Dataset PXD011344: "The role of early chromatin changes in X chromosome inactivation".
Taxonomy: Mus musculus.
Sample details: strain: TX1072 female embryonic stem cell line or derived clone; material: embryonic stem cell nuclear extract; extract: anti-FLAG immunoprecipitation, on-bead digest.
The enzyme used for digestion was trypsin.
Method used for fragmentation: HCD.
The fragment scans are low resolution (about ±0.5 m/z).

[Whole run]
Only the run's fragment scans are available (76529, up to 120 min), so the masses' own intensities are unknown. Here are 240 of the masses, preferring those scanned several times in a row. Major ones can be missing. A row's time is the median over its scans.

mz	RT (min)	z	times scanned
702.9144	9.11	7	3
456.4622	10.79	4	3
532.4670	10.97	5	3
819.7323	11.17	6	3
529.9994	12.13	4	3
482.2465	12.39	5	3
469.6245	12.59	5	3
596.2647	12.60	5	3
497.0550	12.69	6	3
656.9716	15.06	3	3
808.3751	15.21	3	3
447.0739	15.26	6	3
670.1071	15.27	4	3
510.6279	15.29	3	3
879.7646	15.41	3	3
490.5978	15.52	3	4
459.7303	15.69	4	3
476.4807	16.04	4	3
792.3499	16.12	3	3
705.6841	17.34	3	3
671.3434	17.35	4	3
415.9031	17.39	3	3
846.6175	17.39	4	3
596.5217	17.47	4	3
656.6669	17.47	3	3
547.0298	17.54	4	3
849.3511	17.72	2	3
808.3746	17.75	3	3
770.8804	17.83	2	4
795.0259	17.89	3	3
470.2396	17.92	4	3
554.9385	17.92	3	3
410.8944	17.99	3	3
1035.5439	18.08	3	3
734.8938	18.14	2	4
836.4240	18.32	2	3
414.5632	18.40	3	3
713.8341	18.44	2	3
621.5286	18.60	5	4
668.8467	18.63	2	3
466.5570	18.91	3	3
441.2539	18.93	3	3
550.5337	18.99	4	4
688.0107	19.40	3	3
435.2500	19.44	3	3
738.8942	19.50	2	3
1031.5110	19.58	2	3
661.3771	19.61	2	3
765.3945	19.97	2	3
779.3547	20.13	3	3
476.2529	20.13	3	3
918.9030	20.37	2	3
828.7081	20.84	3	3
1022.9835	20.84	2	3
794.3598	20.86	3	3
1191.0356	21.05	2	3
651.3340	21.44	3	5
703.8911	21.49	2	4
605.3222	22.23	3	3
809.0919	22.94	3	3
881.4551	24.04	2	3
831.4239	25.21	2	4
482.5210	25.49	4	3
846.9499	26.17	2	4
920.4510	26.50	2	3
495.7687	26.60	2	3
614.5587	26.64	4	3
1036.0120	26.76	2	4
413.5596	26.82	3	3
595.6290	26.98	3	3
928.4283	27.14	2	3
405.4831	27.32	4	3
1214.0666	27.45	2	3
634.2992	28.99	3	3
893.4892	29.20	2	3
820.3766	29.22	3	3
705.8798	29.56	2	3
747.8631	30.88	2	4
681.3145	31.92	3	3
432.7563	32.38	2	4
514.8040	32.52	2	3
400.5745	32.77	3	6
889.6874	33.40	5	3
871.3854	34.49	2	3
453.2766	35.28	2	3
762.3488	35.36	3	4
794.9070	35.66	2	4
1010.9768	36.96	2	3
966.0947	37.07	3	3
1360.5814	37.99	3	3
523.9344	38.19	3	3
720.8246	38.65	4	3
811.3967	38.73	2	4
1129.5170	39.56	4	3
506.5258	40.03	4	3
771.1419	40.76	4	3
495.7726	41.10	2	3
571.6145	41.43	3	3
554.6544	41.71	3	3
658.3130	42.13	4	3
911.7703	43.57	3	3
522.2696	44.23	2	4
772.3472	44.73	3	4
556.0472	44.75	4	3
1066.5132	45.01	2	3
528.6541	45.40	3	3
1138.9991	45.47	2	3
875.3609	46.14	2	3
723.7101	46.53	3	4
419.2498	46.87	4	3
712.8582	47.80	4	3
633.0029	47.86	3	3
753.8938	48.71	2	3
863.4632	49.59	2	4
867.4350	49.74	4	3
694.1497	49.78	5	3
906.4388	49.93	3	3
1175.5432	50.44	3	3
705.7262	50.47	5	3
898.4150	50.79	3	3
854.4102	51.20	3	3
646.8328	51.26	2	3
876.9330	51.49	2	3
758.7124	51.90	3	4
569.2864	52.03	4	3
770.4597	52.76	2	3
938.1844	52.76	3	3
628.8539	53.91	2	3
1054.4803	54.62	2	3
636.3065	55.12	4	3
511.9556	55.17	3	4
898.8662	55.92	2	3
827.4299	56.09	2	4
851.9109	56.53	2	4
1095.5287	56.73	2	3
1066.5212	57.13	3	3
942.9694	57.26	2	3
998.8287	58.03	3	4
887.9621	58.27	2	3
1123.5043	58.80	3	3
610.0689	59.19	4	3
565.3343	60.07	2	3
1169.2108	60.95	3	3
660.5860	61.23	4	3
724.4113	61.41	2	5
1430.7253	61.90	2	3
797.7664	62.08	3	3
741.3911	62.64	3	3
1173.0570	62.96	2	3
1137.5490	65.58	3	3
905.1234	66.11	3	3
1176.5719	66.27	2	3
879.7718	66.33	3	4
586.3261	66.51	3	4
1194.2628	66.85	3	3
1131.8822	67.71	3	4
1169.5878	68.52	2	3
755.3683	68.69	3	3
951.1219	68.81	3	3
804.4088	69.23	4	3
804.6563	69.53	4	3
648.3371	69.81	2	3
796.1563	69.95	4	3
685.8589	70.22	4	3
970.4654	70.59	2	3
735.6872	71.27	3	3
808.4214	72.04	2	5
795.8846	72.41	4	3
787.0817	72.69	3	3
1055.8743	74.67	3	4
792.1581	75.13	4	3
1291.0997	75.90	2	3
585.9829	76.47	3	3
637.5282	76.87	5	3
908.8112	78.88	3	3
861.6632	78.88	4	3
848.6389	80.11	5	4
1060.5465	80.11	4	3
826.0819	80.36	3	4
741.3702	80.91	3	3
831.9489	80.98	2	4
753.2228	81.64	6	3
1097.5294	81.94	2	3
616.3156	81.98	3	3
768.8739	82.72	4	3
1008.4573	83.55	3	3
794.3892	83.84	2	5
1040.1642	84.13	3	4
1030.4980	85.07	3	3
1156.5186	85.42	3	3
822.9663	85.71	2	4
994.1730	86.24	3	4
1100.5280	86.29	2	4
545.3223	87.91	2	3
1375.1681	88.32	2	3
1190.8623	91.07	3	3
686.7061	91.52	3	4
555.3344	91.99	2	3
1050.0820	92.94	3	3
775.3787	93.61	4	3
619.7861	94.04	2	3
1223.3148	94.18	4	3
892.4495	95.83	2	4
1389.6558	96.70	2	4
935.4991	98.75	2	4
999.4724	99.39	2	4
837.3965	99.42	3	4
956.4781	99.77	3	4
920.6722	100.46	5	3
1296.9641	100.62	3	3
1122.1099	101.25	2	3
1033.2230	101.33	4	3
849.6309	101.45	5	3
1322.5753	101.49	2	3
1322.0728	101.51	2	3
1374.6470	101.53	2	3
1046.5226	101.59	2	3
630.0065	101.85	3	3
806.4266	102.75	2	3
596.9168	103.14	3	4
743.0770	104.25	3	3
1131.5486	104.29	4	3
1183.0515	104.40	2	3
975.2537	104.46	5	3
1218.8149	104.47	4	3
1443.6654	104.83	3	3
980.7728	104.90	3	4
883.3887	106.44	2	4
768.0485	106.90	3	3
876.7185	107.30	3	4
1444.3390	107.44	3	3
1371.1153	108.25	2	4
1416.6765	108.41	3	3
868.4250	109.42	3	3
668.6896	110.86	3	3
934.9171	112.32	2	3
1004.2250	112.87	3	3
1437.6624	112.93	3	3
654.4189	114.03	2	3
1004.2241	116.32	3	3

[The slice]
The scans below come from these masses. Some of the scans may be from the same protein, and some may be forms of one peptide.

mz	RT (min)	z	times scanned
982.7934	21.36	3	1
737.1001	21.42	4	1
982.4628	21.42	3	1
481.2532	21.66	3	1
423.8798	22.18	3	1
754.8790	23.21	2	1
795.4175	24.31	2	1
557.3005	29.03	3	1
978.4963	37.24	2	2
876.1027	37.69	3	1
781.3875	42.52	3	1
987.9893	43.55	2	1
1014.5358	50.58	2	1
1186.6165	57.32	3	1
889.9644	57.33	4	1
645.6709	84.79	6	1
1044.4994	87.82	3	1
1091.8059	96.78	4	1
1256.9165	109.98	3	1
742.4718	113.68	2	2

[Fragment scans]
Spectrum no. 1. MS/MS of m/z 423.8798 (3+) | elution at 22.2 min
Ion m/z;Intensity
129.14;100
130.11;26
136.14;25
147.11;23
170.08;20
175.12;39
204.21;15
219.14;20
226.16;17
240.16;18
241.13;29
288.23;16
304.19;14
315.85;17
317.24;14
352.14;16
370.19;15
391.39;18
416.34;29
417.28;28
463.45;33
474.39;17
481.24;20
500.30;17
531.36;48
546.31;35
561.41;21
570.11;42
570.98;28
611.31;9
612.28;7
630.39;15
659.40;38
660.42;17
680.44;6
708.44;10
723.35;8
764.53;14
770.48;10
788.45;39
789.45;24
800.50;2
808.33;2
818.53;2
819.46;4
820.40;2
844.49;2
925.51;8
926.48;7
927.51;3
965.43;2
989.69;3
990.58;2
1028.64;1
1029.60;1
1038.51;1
Likeliest peptide: LQCHEIELER
Confidence: 99%
Peak labels:
* 175.12 = y1
* 304.19 = y2
* 317.24 = a3
* 417.28 = y3
* 463.45 = y7++
* 546.31 = y4
* 611.31 = b5
* 659.40 = y5
* 660.42 = y5 13C
* 770.48 = y6-H2O
* 788.45 = y6
* 789.45 = y6 13C
* 925.51 = y7

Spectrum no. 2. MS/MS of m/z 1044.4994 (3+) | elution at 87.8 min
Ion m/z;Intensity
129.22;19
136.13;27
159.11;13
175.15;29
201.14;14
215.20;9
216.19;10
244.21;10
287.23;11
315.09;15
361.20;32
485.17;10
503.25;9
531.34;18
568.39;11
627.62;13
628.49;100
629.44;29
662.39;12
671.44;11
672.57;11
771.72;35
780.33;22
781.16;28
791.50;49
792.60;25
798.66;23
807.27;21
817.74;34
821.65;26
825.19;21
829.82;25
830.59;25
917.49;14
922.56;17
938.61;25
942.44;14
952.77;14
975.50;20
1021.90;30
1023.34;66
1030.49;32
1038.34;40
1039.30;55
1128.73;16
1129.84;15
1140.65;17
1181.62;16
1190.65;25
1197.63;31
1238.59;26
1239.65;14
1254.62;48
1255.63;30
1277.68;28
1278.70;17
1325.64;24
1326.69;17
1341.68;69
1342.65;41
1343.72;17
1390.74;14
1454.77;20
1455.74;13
Likeliest peptide: no peptide assigned

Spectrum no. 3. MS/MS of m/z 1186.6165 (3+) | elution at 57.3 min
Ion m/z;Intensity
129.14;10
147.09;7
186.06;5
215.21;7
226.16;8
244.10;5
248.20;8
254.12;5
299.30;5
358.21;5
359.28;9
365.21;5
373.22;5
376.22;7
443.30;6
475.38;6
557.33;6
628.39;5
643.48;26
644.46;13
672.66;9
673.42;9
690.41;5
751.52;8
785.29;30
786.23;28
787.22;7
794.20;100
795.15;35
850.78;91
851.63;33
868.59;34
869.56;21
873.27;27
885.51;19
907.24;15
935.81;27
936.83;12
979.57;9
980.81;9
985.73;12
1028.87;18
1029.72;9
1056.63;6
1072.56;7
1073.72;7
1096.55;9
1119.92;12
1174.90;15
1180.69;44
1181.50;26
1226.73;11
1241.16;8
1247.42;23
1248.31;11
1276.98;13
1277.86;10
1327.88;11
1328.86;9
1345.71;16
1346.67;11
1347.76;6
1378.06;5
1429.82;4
Likeliest peptide: LSASSEDISDRLAGVSVGLPSSTTTEQPKPAVQTK picked at isotope +1
Confidence: 85%
Peak labels:
* 129.14 = y1-H2O
* 147.09 = y1
* 244.10 = a3
* 248.20 = y2
* 254.12 = b3-H2O
* 358.21 = y3-H2O
* 359.28 = b4
* 376.22 = y3
* 475.38 = y4
* 557.33 = b6-H2O
* 643.48 = y6
* 644.46 = y6 13C
* 673.42 = b13++
* 690.41 = b7
* 751.52 = b15++
* 785.29 = b8-H2O
* 850.78 = y16++
* 868.59 = y8
* 869.56 = y8 13C
* 873.27 = b18++
* 907.24 = y17++
* 935.81 = y18++
* 979.57 = y9-NH3
* 1028.87 = y20++
* 1119.92 = y33+++
* 1180.69 = parent-H2O+++
* 1226.73 = y11
* 1276.98 = y25++
* 1327.88 = y12
* 1328.86 = y12 13C
* 1345.71 = b13
* 1346.67 = b13 13C
* 1378.06 = y27++

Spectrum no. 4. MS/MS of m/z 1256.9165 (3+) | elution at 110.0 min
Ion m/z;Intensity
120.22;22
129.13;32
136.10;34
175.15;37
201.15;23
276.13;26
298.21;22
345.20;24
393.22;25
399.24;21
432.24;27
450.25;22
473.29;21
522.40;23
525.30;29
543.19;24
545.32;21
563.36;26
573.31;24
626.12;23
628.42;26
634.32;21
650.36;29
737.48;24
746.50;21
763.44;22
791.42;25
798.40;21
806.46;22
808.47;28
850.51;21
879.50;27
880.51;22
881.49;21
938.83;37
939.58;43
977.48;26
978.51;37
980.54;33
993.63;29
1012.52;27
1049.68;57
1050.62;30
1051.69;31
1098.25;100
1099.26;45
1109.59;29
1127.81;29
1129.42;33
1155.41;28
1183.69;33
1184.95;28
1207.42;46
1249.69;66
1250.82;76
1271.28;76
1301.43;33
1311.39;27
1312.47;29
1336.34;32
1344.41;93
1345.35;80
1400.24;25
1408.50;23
Likeliest peptide: FSQSLQDFQFECIGDAETDDEISIAQSLKEFAR picked at isotope +1
Confidence: 55%
Peak labels:
* 120.22 = Imm-F
* 175.15 = y1
* 345.20 = b3-H2O
* 393.22 = y3
* 432.24 = b4-H2O
* 450.25 = b4
* 522.40 = y4
* 525.30 = y9++
* 545.32 = b5-H2O
* 563.36 = b5
* 650.36 = y5
* 746.50 = y13++ or y6-NH3
* 763.44 = y6
* 806.46 = b7
* 850.51 = y7
* 978.51 = y8
* 1049.68 = y9
* 1050.62 = y9 13C
* 1098.25 = y20++
* 1249.69 = y11
* 1250.82 = parent-H2O+++
* 1344.41 = y24++
* 1408.50 = y25++

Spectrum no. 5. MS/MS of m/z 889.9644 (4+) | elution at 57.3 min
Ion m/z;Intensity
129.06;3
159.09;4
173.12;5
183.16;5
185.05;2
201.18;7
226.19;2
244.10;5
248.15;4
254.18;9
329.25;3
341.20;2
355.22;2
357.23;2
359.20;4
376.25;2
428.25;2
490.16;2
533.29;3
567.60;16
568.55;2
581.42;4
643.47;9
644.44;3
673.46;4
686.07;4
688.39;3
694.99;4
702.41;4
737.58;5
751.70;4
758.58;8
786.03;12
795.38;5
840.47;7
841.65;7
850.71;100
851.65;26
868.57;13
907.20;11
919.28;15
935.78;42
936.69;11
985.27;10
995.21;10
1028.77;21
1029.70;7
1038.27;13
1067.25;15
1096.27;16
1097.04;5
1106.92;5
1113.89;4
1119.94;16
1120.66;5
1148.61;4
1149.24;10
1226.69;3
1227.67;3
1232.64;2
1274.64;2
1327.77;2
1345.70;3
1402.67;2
Likeliest peptide: LSASSEDISDRLAGVSVGLPSSTTTEQPKPAVQTK
Confidence: 99%
Peak labels:
* 129.06 = y1-H2O
* 173.12 = a2
* 183.16 = b2-H2O
* 201.18 = b2
* 248.15 = y2
* 254.18 = b3-H2O
* 341.20 = b4-H2O
* 376.25 = y3
* 428.25 = b5-H2O
* 581.42 = b11++
* 643.47 = y6
* 644.44 = y6 13C
* 758.58 = y14++
* 786.03 = b16-H2O++
* 850.71 = y16++
* 868.57 = y8
* 907.20 = y17++
* 919.28 = y27+++
* 935.78 = y18++
* 985.27 = y19++
* 995.21 = y29+++
* 1028.77 = y20++
* 1038.27 = y30+++
* 1067.25 = y31+++
* 1096.27 = y32+++
* 1119.94 = y33+++
* 1226.69 = y11
* 1227.67 = y11 13C
* 1274.64 = b12
* 1345.70 = b13
* 1402.67 = b14

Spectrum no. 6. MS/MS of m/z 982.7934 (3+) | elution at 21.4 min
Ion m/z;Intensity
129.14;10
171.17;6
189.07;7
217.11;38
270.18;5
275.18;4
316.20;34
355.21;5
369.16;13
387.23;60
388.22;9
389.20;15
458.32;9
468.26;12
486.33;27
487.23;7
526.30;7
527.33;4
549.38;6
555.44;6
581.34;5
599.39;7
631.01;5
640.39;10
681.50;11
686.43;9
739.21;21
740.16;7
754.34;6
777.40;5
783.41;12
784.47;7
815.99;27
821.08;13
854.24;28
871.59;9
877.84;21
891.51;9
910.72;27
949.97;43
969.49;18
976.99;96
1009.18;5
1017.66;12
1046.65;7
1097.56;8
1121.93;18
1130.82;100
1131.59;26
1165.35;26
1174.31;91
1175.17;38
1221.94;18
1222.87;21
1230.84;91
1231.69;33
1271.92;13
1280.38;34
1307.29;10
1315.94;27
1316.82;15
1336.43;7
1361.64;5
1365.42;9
Likeliest peptide: SEVAVLSPEKAEN(+0.98)DDTYKDDVNHNQK
Confidence: 80%
Next best: SEVAVLSPEKAENDDTYKDDVNHNQK picked at isotope +1 (5%)
A deamidated peptide is hard to tell from a heavier isotope of the unmodified one.
Peak labels (first sequence):
* 129.14 = y1-H2O
* 189.07 = a2
* 217.11 = b2
* 275.18 = y2
* 316.20 = b3
* 369.16 = b4-H2O
* 387.23 = b4
* 388.22 = b4 13C
* 389.20 = y3
* 458.32 = a5
* 468.26 = b5-H2O
* 486.33 = b5
* 487.23 = b5 13C
* 526.30 = y4
* 549.38 = y9++
* 581.34 = b6-H2O
* 599.39 = b6
* 631.01 = y10++
* 640.39 = y5
* 681.50 = y11++
* 686.43 = b7
* 754.34 = y19+++
* 783.41 = b8 or y20+++
* 821.08 = y21+++
* 854.24 = y14++ or y22+++
* 877.84 = y23+++
* 891.51 = b24+++
* 969.49 = y8
* 976.99 = parent-H2O+++
* 1009.18 = y17-H2O++
* 1097.56 = y9
* 1130.82 = y19++
* 1174.31 = y20++
* 1230.84 = y21++
* 1307.29 = y23-H2O++
* 1361.64 = y11

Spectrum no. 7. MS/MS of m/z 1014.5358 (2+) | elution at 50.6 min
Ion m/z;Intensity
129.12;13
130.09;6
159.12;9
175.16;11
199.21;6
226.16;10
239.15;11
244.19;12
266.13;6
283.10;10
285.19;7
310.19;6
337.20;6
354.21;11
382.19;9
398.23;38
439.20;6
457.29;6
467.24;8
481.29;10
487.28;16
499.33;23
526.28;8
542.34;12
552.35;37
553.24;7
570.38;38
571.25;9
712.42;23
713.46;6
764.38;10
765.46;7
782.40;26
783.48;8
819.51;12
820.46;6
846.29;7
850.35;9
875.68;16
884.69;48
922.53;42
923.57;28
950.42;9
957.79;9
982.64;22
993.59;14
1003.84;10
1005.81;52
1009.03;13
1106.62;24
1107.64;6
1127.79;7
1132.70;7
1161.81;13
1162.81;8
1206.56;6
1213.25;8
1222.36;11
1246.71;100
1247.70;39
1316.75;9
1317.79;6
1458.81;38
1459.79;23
Likeliest peptide: IFHTAPDPNIPLPQPQSR
Confidence: 99%
Peak labels:
* 175.16 = y1
* 244.19 = y2-H2O or b2-NH3
* 398.23 = b3
* 481.29 = b4-H2O
* 487.28 = y4
* 499.33 = b4
* 542.34 = a5
* 552.35 = b5-H2O
* 553.24 = b5-H2O 13C
* 570.38 = b5
* 571.25 = b5 13C
* 712.42 = y6
* 713.46 = y6 13C
* 764.38 = b7-H2O
* 782.40 = b7
* 783.48 = b7 13C
* 875.68 = y16-H2O++ or b16-NH3++
* 884.69 = y16++
* 922.53 = y8
* 923.57 = y8 13C
* 993.59 = b9
* 1005.81 = parent-H2O++
* 1106.62 = b10
* 1107.64 = b10 13C
* 1132.70 = y10-NH3
* 1246.71 = y11
* 1247.70 = y11 13C
* 1316.75 = b12
* 1317.79 = b12 13C
* 1458.81 = y13
* 1459.79 = y13 13C

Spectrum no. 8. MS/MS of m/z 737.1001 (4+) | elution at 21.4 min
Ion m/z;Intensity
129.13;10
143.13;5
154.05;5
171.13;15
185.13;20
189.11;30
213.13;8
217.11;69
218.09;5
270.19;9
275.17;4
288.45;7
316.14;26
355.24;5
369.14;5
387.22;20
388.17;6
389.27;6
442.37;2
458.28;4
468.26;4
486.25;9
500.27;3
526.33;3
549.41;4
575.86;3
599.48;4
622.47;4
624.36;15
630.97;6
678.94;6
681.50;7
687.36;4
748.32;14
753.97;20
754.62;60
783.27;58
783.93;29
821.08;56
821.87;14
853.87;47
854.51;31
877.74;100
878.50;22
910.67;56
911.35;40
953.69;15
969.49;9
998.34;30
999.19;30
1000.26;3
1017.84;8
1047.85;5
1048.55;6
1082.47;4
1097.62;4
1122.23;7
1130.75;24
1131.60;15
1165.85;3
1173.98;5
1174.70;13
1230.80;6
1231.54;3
Likeliest peptide: SEVAVLSPEKAENDDTYKDDVNHNQK
Confidence: 99%
Peak labels:
* 129.13 = y1-H2O
* 189.11 = a2
* 217.11 = b2
* 275.17 = y2
* 316.14 = b3
* 369.14 = b4-H2O
* 387.22 = b4
* 388.17 = b4 13C
* 389.27 = y3
* 458.28 = a5
* 468.26 = b5-H2O
* 486.25 = b5
* 526.33 = y4
* 549.41 = y9++
* 599.48 = b6
* 630.97 = y10++
* 681.50 = y11++
* 748.32 = y19-H2O+++ or y19-NH3+++
* 783.93 = b15-H2O++
* 821.08 = y21+++
* 853.87 = y14++ or y22+++
* 854.51 = y7
* 877.74 = y23+++
* 910.67 = y24+++
* 953.69 = y16++ or y25+++
* 969.49 = y8
* 1017.84 = y17++
* 1082.47 = y18++
* 1097.62 = y9
* 1130.75 = y19++
* 1173.98 = y20++
* 1230.80 = y21++

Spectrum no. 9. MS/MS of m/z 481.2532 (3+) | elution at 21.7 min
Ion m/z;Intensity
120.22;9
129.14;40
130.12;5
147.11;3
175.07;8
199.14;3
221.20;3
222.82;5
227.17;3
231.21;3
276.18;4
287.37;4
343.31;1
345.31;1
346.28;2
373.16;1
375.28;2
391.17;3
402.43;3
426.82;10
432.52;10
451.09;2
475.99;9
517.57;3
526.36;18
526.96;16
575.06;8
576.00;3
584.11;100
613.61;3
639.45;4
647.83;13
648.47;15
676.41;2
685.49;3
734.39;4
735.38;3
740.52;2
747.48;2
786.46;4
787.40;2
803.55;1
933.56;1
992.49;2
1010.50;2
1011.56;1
Likeliest peptide: FKDTFTEELRR
Confidence: 99%
Peak labels:
* 120.22 = Imm-F
* 175.07 = y1
* 222.82 = y3++
* 276.18 = b2
* 287.37 = y4++
* 391.17 = b3
* 402.43 = y6++
* 432.52 = y10+++
* 475.99 = y7++
* 526.36 = y8++
* 584.11 = y9++
* 647.83 = y10++
* 786.46 = y6-NH3
* 787.40 = y6-NH3 13C

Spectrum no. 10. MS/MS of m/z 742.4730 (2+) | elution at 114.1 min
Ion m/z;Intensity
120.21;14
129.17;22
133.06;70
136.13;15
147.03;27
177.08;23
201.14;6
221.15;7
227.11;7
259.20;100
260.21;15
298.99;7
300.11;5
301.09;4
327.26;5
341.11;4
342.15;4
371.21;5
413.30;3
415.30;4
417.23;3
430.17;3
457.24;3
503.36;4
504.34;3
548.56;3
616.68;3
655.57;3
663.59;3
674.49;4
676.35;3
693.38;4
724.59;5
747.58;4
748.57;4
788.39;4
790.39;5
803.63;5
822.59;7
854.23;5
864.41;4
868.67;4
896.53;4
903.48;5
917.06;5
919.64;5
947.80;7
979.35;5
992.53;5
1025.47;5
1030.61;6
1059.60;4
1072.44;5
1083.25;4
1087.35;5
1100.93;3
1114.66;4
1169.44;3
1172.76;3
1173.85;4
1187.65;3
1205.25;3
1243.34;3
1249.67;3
Likeliest peptide: unidentified

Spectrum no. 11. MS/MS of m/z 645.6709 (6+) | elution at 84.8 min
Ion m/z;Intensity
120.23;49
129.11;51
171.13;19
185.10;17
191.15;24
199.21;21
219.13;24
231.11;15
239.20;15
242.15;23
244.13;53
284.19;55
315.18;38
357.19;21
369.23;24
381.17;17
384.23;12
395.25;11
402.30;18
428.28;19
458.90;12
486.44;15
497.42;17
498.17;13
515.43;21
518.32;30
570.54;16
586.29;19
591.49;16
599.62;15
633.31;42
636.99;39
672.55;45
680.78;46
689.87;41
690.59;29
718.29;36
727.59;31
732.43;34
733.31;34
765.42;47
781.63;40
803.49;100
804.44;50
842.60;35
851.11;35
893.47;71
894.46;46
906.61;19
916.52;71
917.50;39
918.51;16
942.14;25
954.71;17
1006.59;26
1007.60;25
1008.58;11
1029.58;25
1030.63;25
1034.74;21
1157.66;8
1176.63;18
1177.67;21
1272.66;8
Likeliest peptide: unassigned

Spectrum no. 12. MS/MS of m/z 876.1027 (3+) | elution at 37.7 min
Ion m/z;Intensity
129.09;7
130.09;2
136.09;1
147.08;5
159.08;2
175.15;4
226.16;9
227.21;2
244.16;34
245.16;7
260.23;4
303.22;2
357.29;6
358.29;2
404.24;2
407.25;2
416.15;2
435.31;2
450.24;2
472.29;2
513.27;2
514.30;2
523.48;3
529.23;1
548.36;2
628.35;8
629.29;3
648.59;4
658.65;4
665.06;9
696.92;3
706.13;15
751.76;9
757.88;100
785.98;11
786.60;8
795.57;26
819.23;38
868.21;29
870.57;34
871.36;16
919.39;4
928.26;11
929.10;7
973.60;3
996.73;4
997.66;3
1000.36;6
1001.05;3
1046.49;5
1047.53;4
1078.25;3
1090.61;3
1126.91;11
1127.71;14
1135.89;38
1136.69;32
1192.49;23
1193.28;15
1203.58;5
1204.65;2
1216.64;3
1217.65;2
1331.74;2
Likeliest peptide: QRVEDFNRHLDTLTEHYDIPK
Confidence: 99%
Peak labels:
* 129.09 = y1-H2O
* 136.09 = Imm-Y
* 147.08 = y1
* 226.16 = y2-H2O
* 244.16 = y2
* 357.29 = y3
* 358.29 = y3 13C
* 472.29 = y4
* 513.27 = b4
* 523.48 = b8++
* 628.35 = b5
* 629.29 = b5 13C
* 648.59 = b10++
* 665.06 = b16+++
* 696.92 = b11-H2O++
* 706.13 = b11++
* 928.26 = b15++
* 996.73 = b16++
* 1078.25 = b17++
* 1126.91 = b18-H2O++ or b18-NH3++
* 1135.89 = b18++
* 1192.49 = b19++
* 1216.64 = y10
* 1217.65 = y10 13C
* 1331.74 = y11

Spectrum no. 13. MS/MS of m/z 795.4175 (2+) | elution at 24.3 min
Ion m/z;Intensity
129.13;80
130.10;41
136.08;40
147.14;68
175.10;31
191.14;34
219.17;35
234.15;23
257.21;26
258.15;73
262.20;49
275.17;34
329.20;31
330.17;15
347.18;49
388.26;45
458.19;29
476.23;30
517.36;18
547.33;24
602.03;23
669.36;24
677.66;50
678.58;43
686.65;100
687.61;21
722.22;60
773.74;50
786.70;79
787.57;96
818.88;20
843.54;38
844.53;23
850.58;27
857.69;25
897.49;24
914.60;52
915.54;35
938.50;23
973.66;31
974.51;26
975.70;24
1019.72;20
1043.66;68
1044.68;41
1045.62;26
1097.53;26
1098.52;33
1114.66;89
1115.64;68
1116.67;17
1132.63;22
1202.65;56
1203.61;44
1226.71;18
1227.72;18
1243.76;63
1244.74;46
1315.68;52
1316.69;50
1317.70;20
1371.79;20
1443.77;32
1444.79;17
Likeliest peptide: FAQEAEAARVELQK
Confidence: 99%
Peak labels:
* 129.13 = y1-H2O
* 147.14 = y1
* 191.14 = a2
* 219.17 = b2
* 257.21 = y2-H2O
* 275.17 = y2
* 329.20 = b3-H2O
* 347.18 = b3
* 388.26 = y3
* 458.19 = b4-H2O
* 476.23 = b4
* 517.36 = y4
* 547.33 = b5
* 602.03 = b11++
* 686.65 = y12++
* 786.70 = parent-H2O++
* 843.54 = y7
* 844.53 = y7 13C
* 897.49 = y8-NH3
* 914.60 = y8
* 915.54 = y8 13C
* 974.51 = b9
* 1043.66 = y9
* 1044.68 = y9 13C
* 1114.66 = y10
* 1115.64 = y10 13C
* 1202.65 = b11
* 1203.61 = b11 13C
* 1226.71 = y11-NH3
* 1243.76 = y11
* 1244.74 = y11 13C
* 1315.68 = b12
* 1316.69 = b12 13C
* 1371.79 = y12
* 1443.77 = b13
* 1444.79 = b13 13C

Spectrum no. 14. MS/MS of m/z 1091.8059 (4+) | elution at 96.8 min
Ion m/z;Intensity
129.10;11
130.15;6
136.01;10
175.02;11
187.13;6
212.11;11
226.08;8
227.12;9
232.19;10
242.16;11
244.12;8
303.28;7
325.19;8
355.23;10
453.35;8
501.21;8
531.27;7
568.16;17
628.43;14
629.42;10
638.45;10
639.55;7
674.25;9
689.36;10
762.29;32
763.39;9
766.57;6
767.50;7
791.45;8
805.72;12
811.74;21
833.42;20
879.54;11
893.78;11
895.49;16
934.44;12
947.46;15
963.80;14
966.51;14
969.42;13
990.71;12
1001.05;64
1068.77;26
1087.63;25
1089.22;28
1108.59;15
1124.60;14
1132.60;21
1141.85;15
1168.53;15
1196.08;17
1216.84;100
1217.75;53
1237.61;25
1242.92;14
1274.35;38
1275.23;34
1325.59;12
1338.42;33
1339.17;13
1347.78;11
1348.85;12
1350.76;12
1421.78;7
Likeliest peptide: QILLGIQELLNEPNIQDPAQAEAYTIYCQNRVEYEKR picked at isotope +1
Confidence: 45%
Next best: QILLGIQELLNEPNIQDPAQAEAYTIYCQN(+0.98)RVEYEKR (15%); QILLGIQELLNEPNIQDPAQAEAYTIYCQ(+0.98)NRVEYEKR (15%)
Peak labels (first sequence):
* 136.01 = Imm-Y
* 175.02 = y1
* 242.16 = b2
* 303.28 = y2
* 355.23 = b3
* 638.45 = b6
* 766.57 = b7
* 811.74 = y20+++
* 895.49 = b8
* 990.71 = b9-H2O
* 1068.77 = y17++
* 1132.60 = y18++
* 1168.53 = y19++
* 1216.84 = y20++
* 1242.92 = y31+++
* 1274.35 = y21++
* 1338.42 = y22++
* 1347.78 = b12-NH3

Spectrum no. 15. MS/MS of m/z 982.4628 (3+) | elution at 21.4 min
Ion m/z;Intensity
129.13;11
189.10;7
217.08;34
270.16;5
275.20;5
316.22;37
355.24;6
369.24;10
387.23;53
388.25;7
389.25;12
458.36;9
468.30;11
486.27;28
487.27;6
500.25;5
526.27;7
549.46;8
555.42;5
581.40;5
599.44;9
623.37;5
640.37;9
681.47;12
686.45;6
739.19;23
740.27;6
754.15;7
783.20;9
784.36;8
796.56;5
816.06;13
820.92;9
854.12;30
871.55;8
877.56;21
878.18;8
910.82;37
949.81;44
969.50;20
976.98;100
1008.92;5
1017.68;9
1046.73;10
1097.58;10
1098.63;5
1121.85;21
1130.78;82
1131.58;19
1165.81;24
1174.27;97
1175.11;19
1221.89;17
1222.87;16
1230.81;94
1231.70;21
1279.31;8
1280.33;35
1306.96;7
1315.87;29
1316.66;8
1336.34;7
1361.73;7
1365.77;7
Same neutral mass as scan 8, in a different charge state and at about the same time. Shared peaks include scan 8's y11++, y17++, y19++, y20++, y21++, y21+++, y23+++ and y24+++.
Likeliest peptide: SEVAVLSPEKAENDDTYKDDVNHNQK
Confidence: 99%
Peak labels:
* 129.13 = y1-H2O
* 189.10 = a2
* 217.08 = b2
* 275.20 = y2
* 316.22 = b3
* 369.24 = b4-H2O
* 387.23 = b4
* 388.25 = b4 13C
* 389.25 = y3
* 458.36 = a5
* 468.30 = b5-H2O
* 486.27 = b5
* 487.27 = b5 13C
* 526.27 = y4
* 549.46 = y9++
* 581.40 = b6-H2O
* 599.44 = b6
* 623.37 = y5-NH3
* 640.37 = y5
* 681.47 = y11++
* 686.45 = b7
* 754.15 = y19+++
* 783.20 = y20+++
* 796.56 = y13++
* 820.92 = y21+++
* 877.56 = y23+++
* 910.82 = y24+++
* 969.50 = y8
* 1017.68 = y17++
* 1046.73 = b19++
* 1097.58 = y9
* 1098.63 = y9 13C
* 1130.78 = y19++
* 1174.27 = y20++
* 1230.81 = y21++
* 1279.31 = b23++
* 1280.33 = y22++
* 1315.87 = y23++
* 1336.34 = b24++
* 1361.73 = y11

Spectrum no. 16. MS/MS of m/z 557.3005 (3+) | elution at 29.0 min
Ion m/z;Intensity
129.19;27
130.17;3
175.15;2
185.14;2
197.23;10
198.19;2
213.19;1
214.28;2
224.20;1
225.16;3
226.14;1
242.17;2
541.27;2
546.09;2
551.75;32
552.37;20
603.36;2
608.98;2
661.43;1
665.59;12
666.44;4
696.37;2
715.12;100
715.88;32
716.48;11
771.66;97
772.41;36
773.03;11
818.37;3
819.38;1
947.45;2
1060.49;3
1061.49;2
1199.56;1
Likeliest peptide: QLRDPPTITDVTSAR
Confidence: 90%
Peak labels:
* 175.15 = y1
* 225.16 = b2-NH3
* 242.17 = b2
* 551.75 = parent-H2O+++
* 715.12 = y13++
* 771.66 = y14++
* 1060.49 = y10
* 1061.49 = y10 13C

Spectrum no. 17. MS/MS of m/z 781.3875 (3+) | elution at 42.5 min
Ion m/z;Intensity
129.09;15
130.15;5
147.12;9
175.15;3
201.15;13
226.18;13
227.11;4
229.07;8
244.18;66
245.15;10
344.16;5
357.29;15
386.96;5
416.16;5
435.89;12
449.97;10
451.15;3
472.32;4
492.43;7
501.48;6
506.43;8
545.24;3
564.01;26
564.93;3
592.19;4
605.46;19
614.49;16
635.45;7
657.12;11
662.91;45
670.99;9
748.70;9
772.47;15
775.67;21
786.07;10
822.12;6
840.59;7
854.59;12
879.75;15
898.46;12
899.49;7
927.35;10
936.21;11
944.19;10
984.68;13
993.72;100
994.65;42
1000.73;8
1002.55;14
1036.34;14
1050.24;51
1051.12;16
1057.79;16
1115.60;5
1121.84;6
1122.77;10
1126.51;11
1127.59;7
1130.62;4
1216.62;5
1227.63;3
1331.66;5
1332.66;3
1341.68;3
Compared with scan 12, the neutral mass is about 284.15 Da lighter. Shared peaks include scan 12's y1, y2, y3, y4, y10 and y11. Shifted by that mass, divided by the ion's charge: scan 12's b4 to 229.07 (b2 here), b5 to 344.16 (b3 here), b10++ to 506.43 (b8++ here), b11++ to 564.01 (b9++ here), b15++ to 786.07 (b13++ here).
Likeliest peptide: VEDFNRHLDTLTEHYDIPK
Confidence: 99%
Peak labels:
* 129.09 = y1-H2O
* 147.12 = y1
* 201.15 = a2
* 226.18 = y2-H2O
* 229.07 = b2
* 244.18 = y2
* 344.16 = b3
* 357.29 = y3
* 386.96 = y6++
* 449.97 = b7++
* 472.32 = y4
* 506.43 = b8++
* 564.01 = b9++
* 605.46 = b10-H2O++ or b5
* 614.49 = b10++
* 635.45 = y5
* 662.91 = b16+++
* 670.99 = b11++
* 748.70 = y18+++
* 772.47 = y6
* 775.67 = parent-H2O+++
* 786.07 = b13++
* 854.59 = b14++
* 898.46 = b7
* 899.49 = b7 13C
* 936.21 = b15++
* 984.68 = b16-H2O++
* 993.72 = b16++
* 1002.55 = y8
* 1050.24 = b17++
* 1057.79 = y17++
* 1115.60 = y9
* 1126.51 = b9
* 1127.59 = b9 13C
* 1216.62 = y10
* 1227.63 = b10
* 1331.66 = y11
* 1332.66 = y11 13C

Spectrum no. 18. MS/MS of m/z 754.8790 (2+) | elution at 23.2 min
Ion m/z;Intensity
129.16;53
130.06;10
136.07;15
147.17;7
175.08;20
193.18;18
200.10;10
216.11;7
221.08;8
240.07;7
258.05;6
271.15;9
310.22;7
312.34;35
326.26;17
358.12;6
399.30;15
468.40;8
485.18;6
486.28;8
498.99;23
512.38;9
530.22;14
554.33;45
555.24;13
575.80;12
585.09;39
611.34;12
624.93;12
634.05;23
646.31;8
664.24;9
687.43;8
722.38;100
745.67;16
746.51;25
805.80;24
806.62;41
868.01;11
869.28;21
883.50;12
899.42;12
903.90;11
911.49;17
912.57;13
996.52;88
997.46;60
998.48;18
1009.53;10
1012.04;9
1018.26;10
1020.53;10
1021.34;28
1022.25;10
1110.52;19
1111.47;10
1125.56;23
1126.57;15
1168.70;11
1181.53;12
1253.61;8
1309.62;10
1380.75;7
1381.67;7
Likeliest peptide: KAQALQEECGYLR
Confidence: 99%
Peak labels:
* 136.07 = Imm-Y
* 175.08 = y1
* 200.10 = b2
* 271.15 = y2-NH3
* 310.22 = b3-H2O
* 399.30 = b4
* 512.38 = b5
* 611.34 = y5
* 646.31 = y11-H2O++
* 745.67 = parent-H2O++
* 869.28 = y7
* 997.46 = y8
* 998.48 = y8 13C
* 1110.52 = y9
* 1111.47 = y9 13C
* 1181.53 = y10
* 1309.62 = y11
* 1380.75 = y12
* 1381.67 = y12 13C

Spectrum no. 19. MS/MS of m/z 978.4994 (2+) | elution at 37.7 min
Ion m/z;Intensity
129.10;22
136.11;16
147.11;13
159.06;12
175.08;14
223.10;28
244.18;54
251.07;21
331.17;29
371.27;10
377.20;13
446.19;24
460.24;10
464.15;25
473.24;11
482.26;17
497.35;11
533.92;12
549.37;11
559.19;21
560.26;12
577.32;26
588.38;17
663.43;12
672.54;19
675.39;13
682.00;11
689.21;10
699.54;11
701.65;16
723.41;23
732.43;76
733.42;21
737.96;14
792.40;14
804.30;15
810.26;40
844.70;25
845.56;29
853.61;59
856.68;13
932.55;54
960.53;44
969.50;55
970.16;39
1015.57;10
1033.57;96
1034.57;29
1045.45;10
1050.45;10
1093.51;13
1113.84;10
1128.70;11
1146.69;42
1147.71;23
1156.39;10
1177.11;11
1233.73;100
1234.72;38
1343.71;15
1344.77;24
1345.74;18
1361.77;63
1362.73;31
Likeliest peptide: SYSGSIQSLTSIGSKESPK
Confidence: 99%
Peak labels:
* 129.10 = y1-H2O
* 136.11 = Imm-Y
* 147.11 = y1
* 223.10 = a2
* 244.18 = y2
* 251.07 = b2
* 331.17 = y3
* 377.20 = b4-H2O
* 460.24 = y4
* 464.15 = b5-H2O
* 482.26 = b5
* 577.32 = b6-H2O
* 588.38 = y5
* 675.39 = y6
* 723.41 = b7
* 732.43 = y7
* 733.42 = y7 13C
* 737.96 = y14++
* 792.40 = b8-H2O
* 810.26 = b8 or y16++
* 845.56 = y8
* 853.61 = y17++
* 932.55 = y9
* 969.50 = parent-H2O++
* 1015.57 = y10-H2O
* 1033.57 = y10
* 1034.57 = y10 13C
* 1093.51 = b11-H2O
* 1128.70 = y11-H2O
* 1146.69 = y11
* 1147.71 = y11 13C
* 1233.73 = y12
* 1234.72 = y12 13C
* 1343.71 = y13-H2O
* 1344.77 = y13-NH3
* 1345.74 = y13-NH3 13C
* 1361.77 = y13
* 1362.73 = y13 13C

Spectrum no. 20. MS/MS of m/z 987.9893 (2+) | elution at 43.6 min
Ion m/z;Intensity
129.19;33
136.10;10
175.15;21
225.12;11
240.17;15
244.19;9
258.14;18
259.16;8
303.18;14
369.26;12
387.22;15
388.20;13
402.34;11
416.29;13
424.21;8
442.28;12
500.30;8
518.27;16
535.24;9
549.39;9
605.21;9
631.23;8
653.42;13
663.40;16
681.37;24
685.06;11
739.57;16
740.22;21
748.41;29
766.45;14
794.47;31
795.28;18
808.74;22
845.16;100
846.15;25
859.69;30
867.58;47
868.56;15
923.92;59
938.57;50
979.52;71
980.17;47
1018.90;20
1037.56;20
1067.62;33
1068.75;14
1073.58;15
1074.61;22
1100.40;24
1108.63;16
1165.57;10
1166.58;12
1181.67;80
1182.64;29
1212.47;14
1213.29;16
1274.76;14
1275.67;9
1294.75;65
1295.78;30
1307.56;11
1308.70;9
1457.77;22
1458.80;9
Likeliest peptide: KEEMYLNEAGFNFVRK
Confidence: 99%
Peak labels:
* 129.19 = y1-H2O
* 136.10 = Imm-Y
* 240.17 = b2-H2O
* 258.14 = b2
* 303.18 = y2
* 369.26 = b3-H2O
* 387.22 = b3
* 402.34 = y3
* 500.30 = b4-H2O
* 518.27 = b4
* 549.39 = y4
* 653.42 = a5
* 663.40 = y5 or b5-H2O
* 681.37 = b5
* 766.45 = a6
* 794.47 = b6
* 795.28 = b6 13C
* 859.69 = y14++
* 867.58 = y7
* 868.56 = y7 13C
* 923.92 = y15++
* 938.57 = y8
* 1037.56 = b8
* 1067.62 = y9
* 1068.75 = y9 13C
* 1108.63 = b9
* 1165.57 = b10
* 1181.67 = y10
* 1182.64 = y10 13C
* 1294.75 = y11
* 1295.78 = y11 13C
* 1457.77 = y12
* 1458.80 = y12 13C

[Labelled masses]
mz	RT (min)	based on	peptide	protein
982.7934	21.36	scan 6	SEVAVLSPEKAEN(+0.98)DDTYKDDVNHNQK (uncertain)	Map3k1
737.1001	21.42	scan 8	SEVAVLSPEKAENDDTYKDDVNHNQK	Map3k1
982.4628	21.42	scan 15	SEVAVLSPEKAENDDTYKDDVNHNQK	Map3k1
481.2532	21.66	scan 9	FKDTFTEELRR	Ncbp2as2
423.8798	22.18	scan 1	LQCHEIELER	Arhgap42
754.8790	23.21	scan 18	KAQALQEECGYLR	Nefh
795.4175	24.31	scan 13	FAQEAEAARVELQK	Nefh
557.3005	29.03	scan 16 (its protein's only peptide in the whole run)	QLRDPPTITDVTSAR	Iglon5 (rests on one peptide)
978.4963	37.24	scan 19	SYSGSIQSLTSIGSKESPK	Arhgap42
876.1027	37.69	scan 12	QRVEDFNRHLDTLTEHYDIPK	Fam32a
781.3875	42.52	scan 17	VEDFNRHLDTLTEHYDIPK	Fam32a
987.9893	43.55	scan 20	KEEMYLNEAGFNFVRK	Arhgap42
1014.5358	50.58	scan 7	IFHTAPDPNIPLPQPQSR	Arhgap42
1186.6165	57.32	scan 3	LSASSEDISDRLAGVSVGLPSSTTTEQPKPAVQTK picked at isotope +1	Map3k1
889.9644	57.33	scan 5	LSASSEDISDRLAGVSVGLPSSTTTEQPKPAVQTK	Map3k1
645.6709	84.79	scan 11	unlabelled	-
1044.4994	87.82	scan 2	unlabelled	-
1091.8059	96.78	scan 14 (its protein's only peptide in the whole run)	QILLGIQELLNEPNIQDPAQAEAYTIYCQNRVEYEKR picked at isotope +1 (only a guess)	Ube2i, if the peptide is right (rests on one peptide)
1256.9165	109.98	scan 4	FSQSLQDFQFECIGDAETDDEISIAQSLKEFAR picked at isotope +1 (uncertain)	Arhgap42, if the peptide is right
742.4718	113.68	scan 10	unlabelled	-

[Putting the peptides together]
- Scans 1, 7, 19 and 20: 4 peptides of Rho GTPase-activating protein 42 (Arhgap42, B2RQE8). These scans cover residues 22-31, 351-366, 537-554 and 716-734 of its 841 residues. Scan 4 may belong here too.
- Scans 3, 5, 6, 8 and 15: 2 peptides of Mitogen-activated protein kinase kinase kinase 1 (Map3k1, P53349). These scans cover residues 912-946 and 1132-1157 of its 1493 residues.
- Scans 12 and 17: 2 peptides of Protein FAM32A (Fam32a, Q9CR80). These scans cover residues 87-107 of its 112 residues.
- Scans 13 and 18: 2 peptides of Neurofilament heavy polypeptide (Nefh, P19246). These scans cover residues 203-229 of its 1090 residues.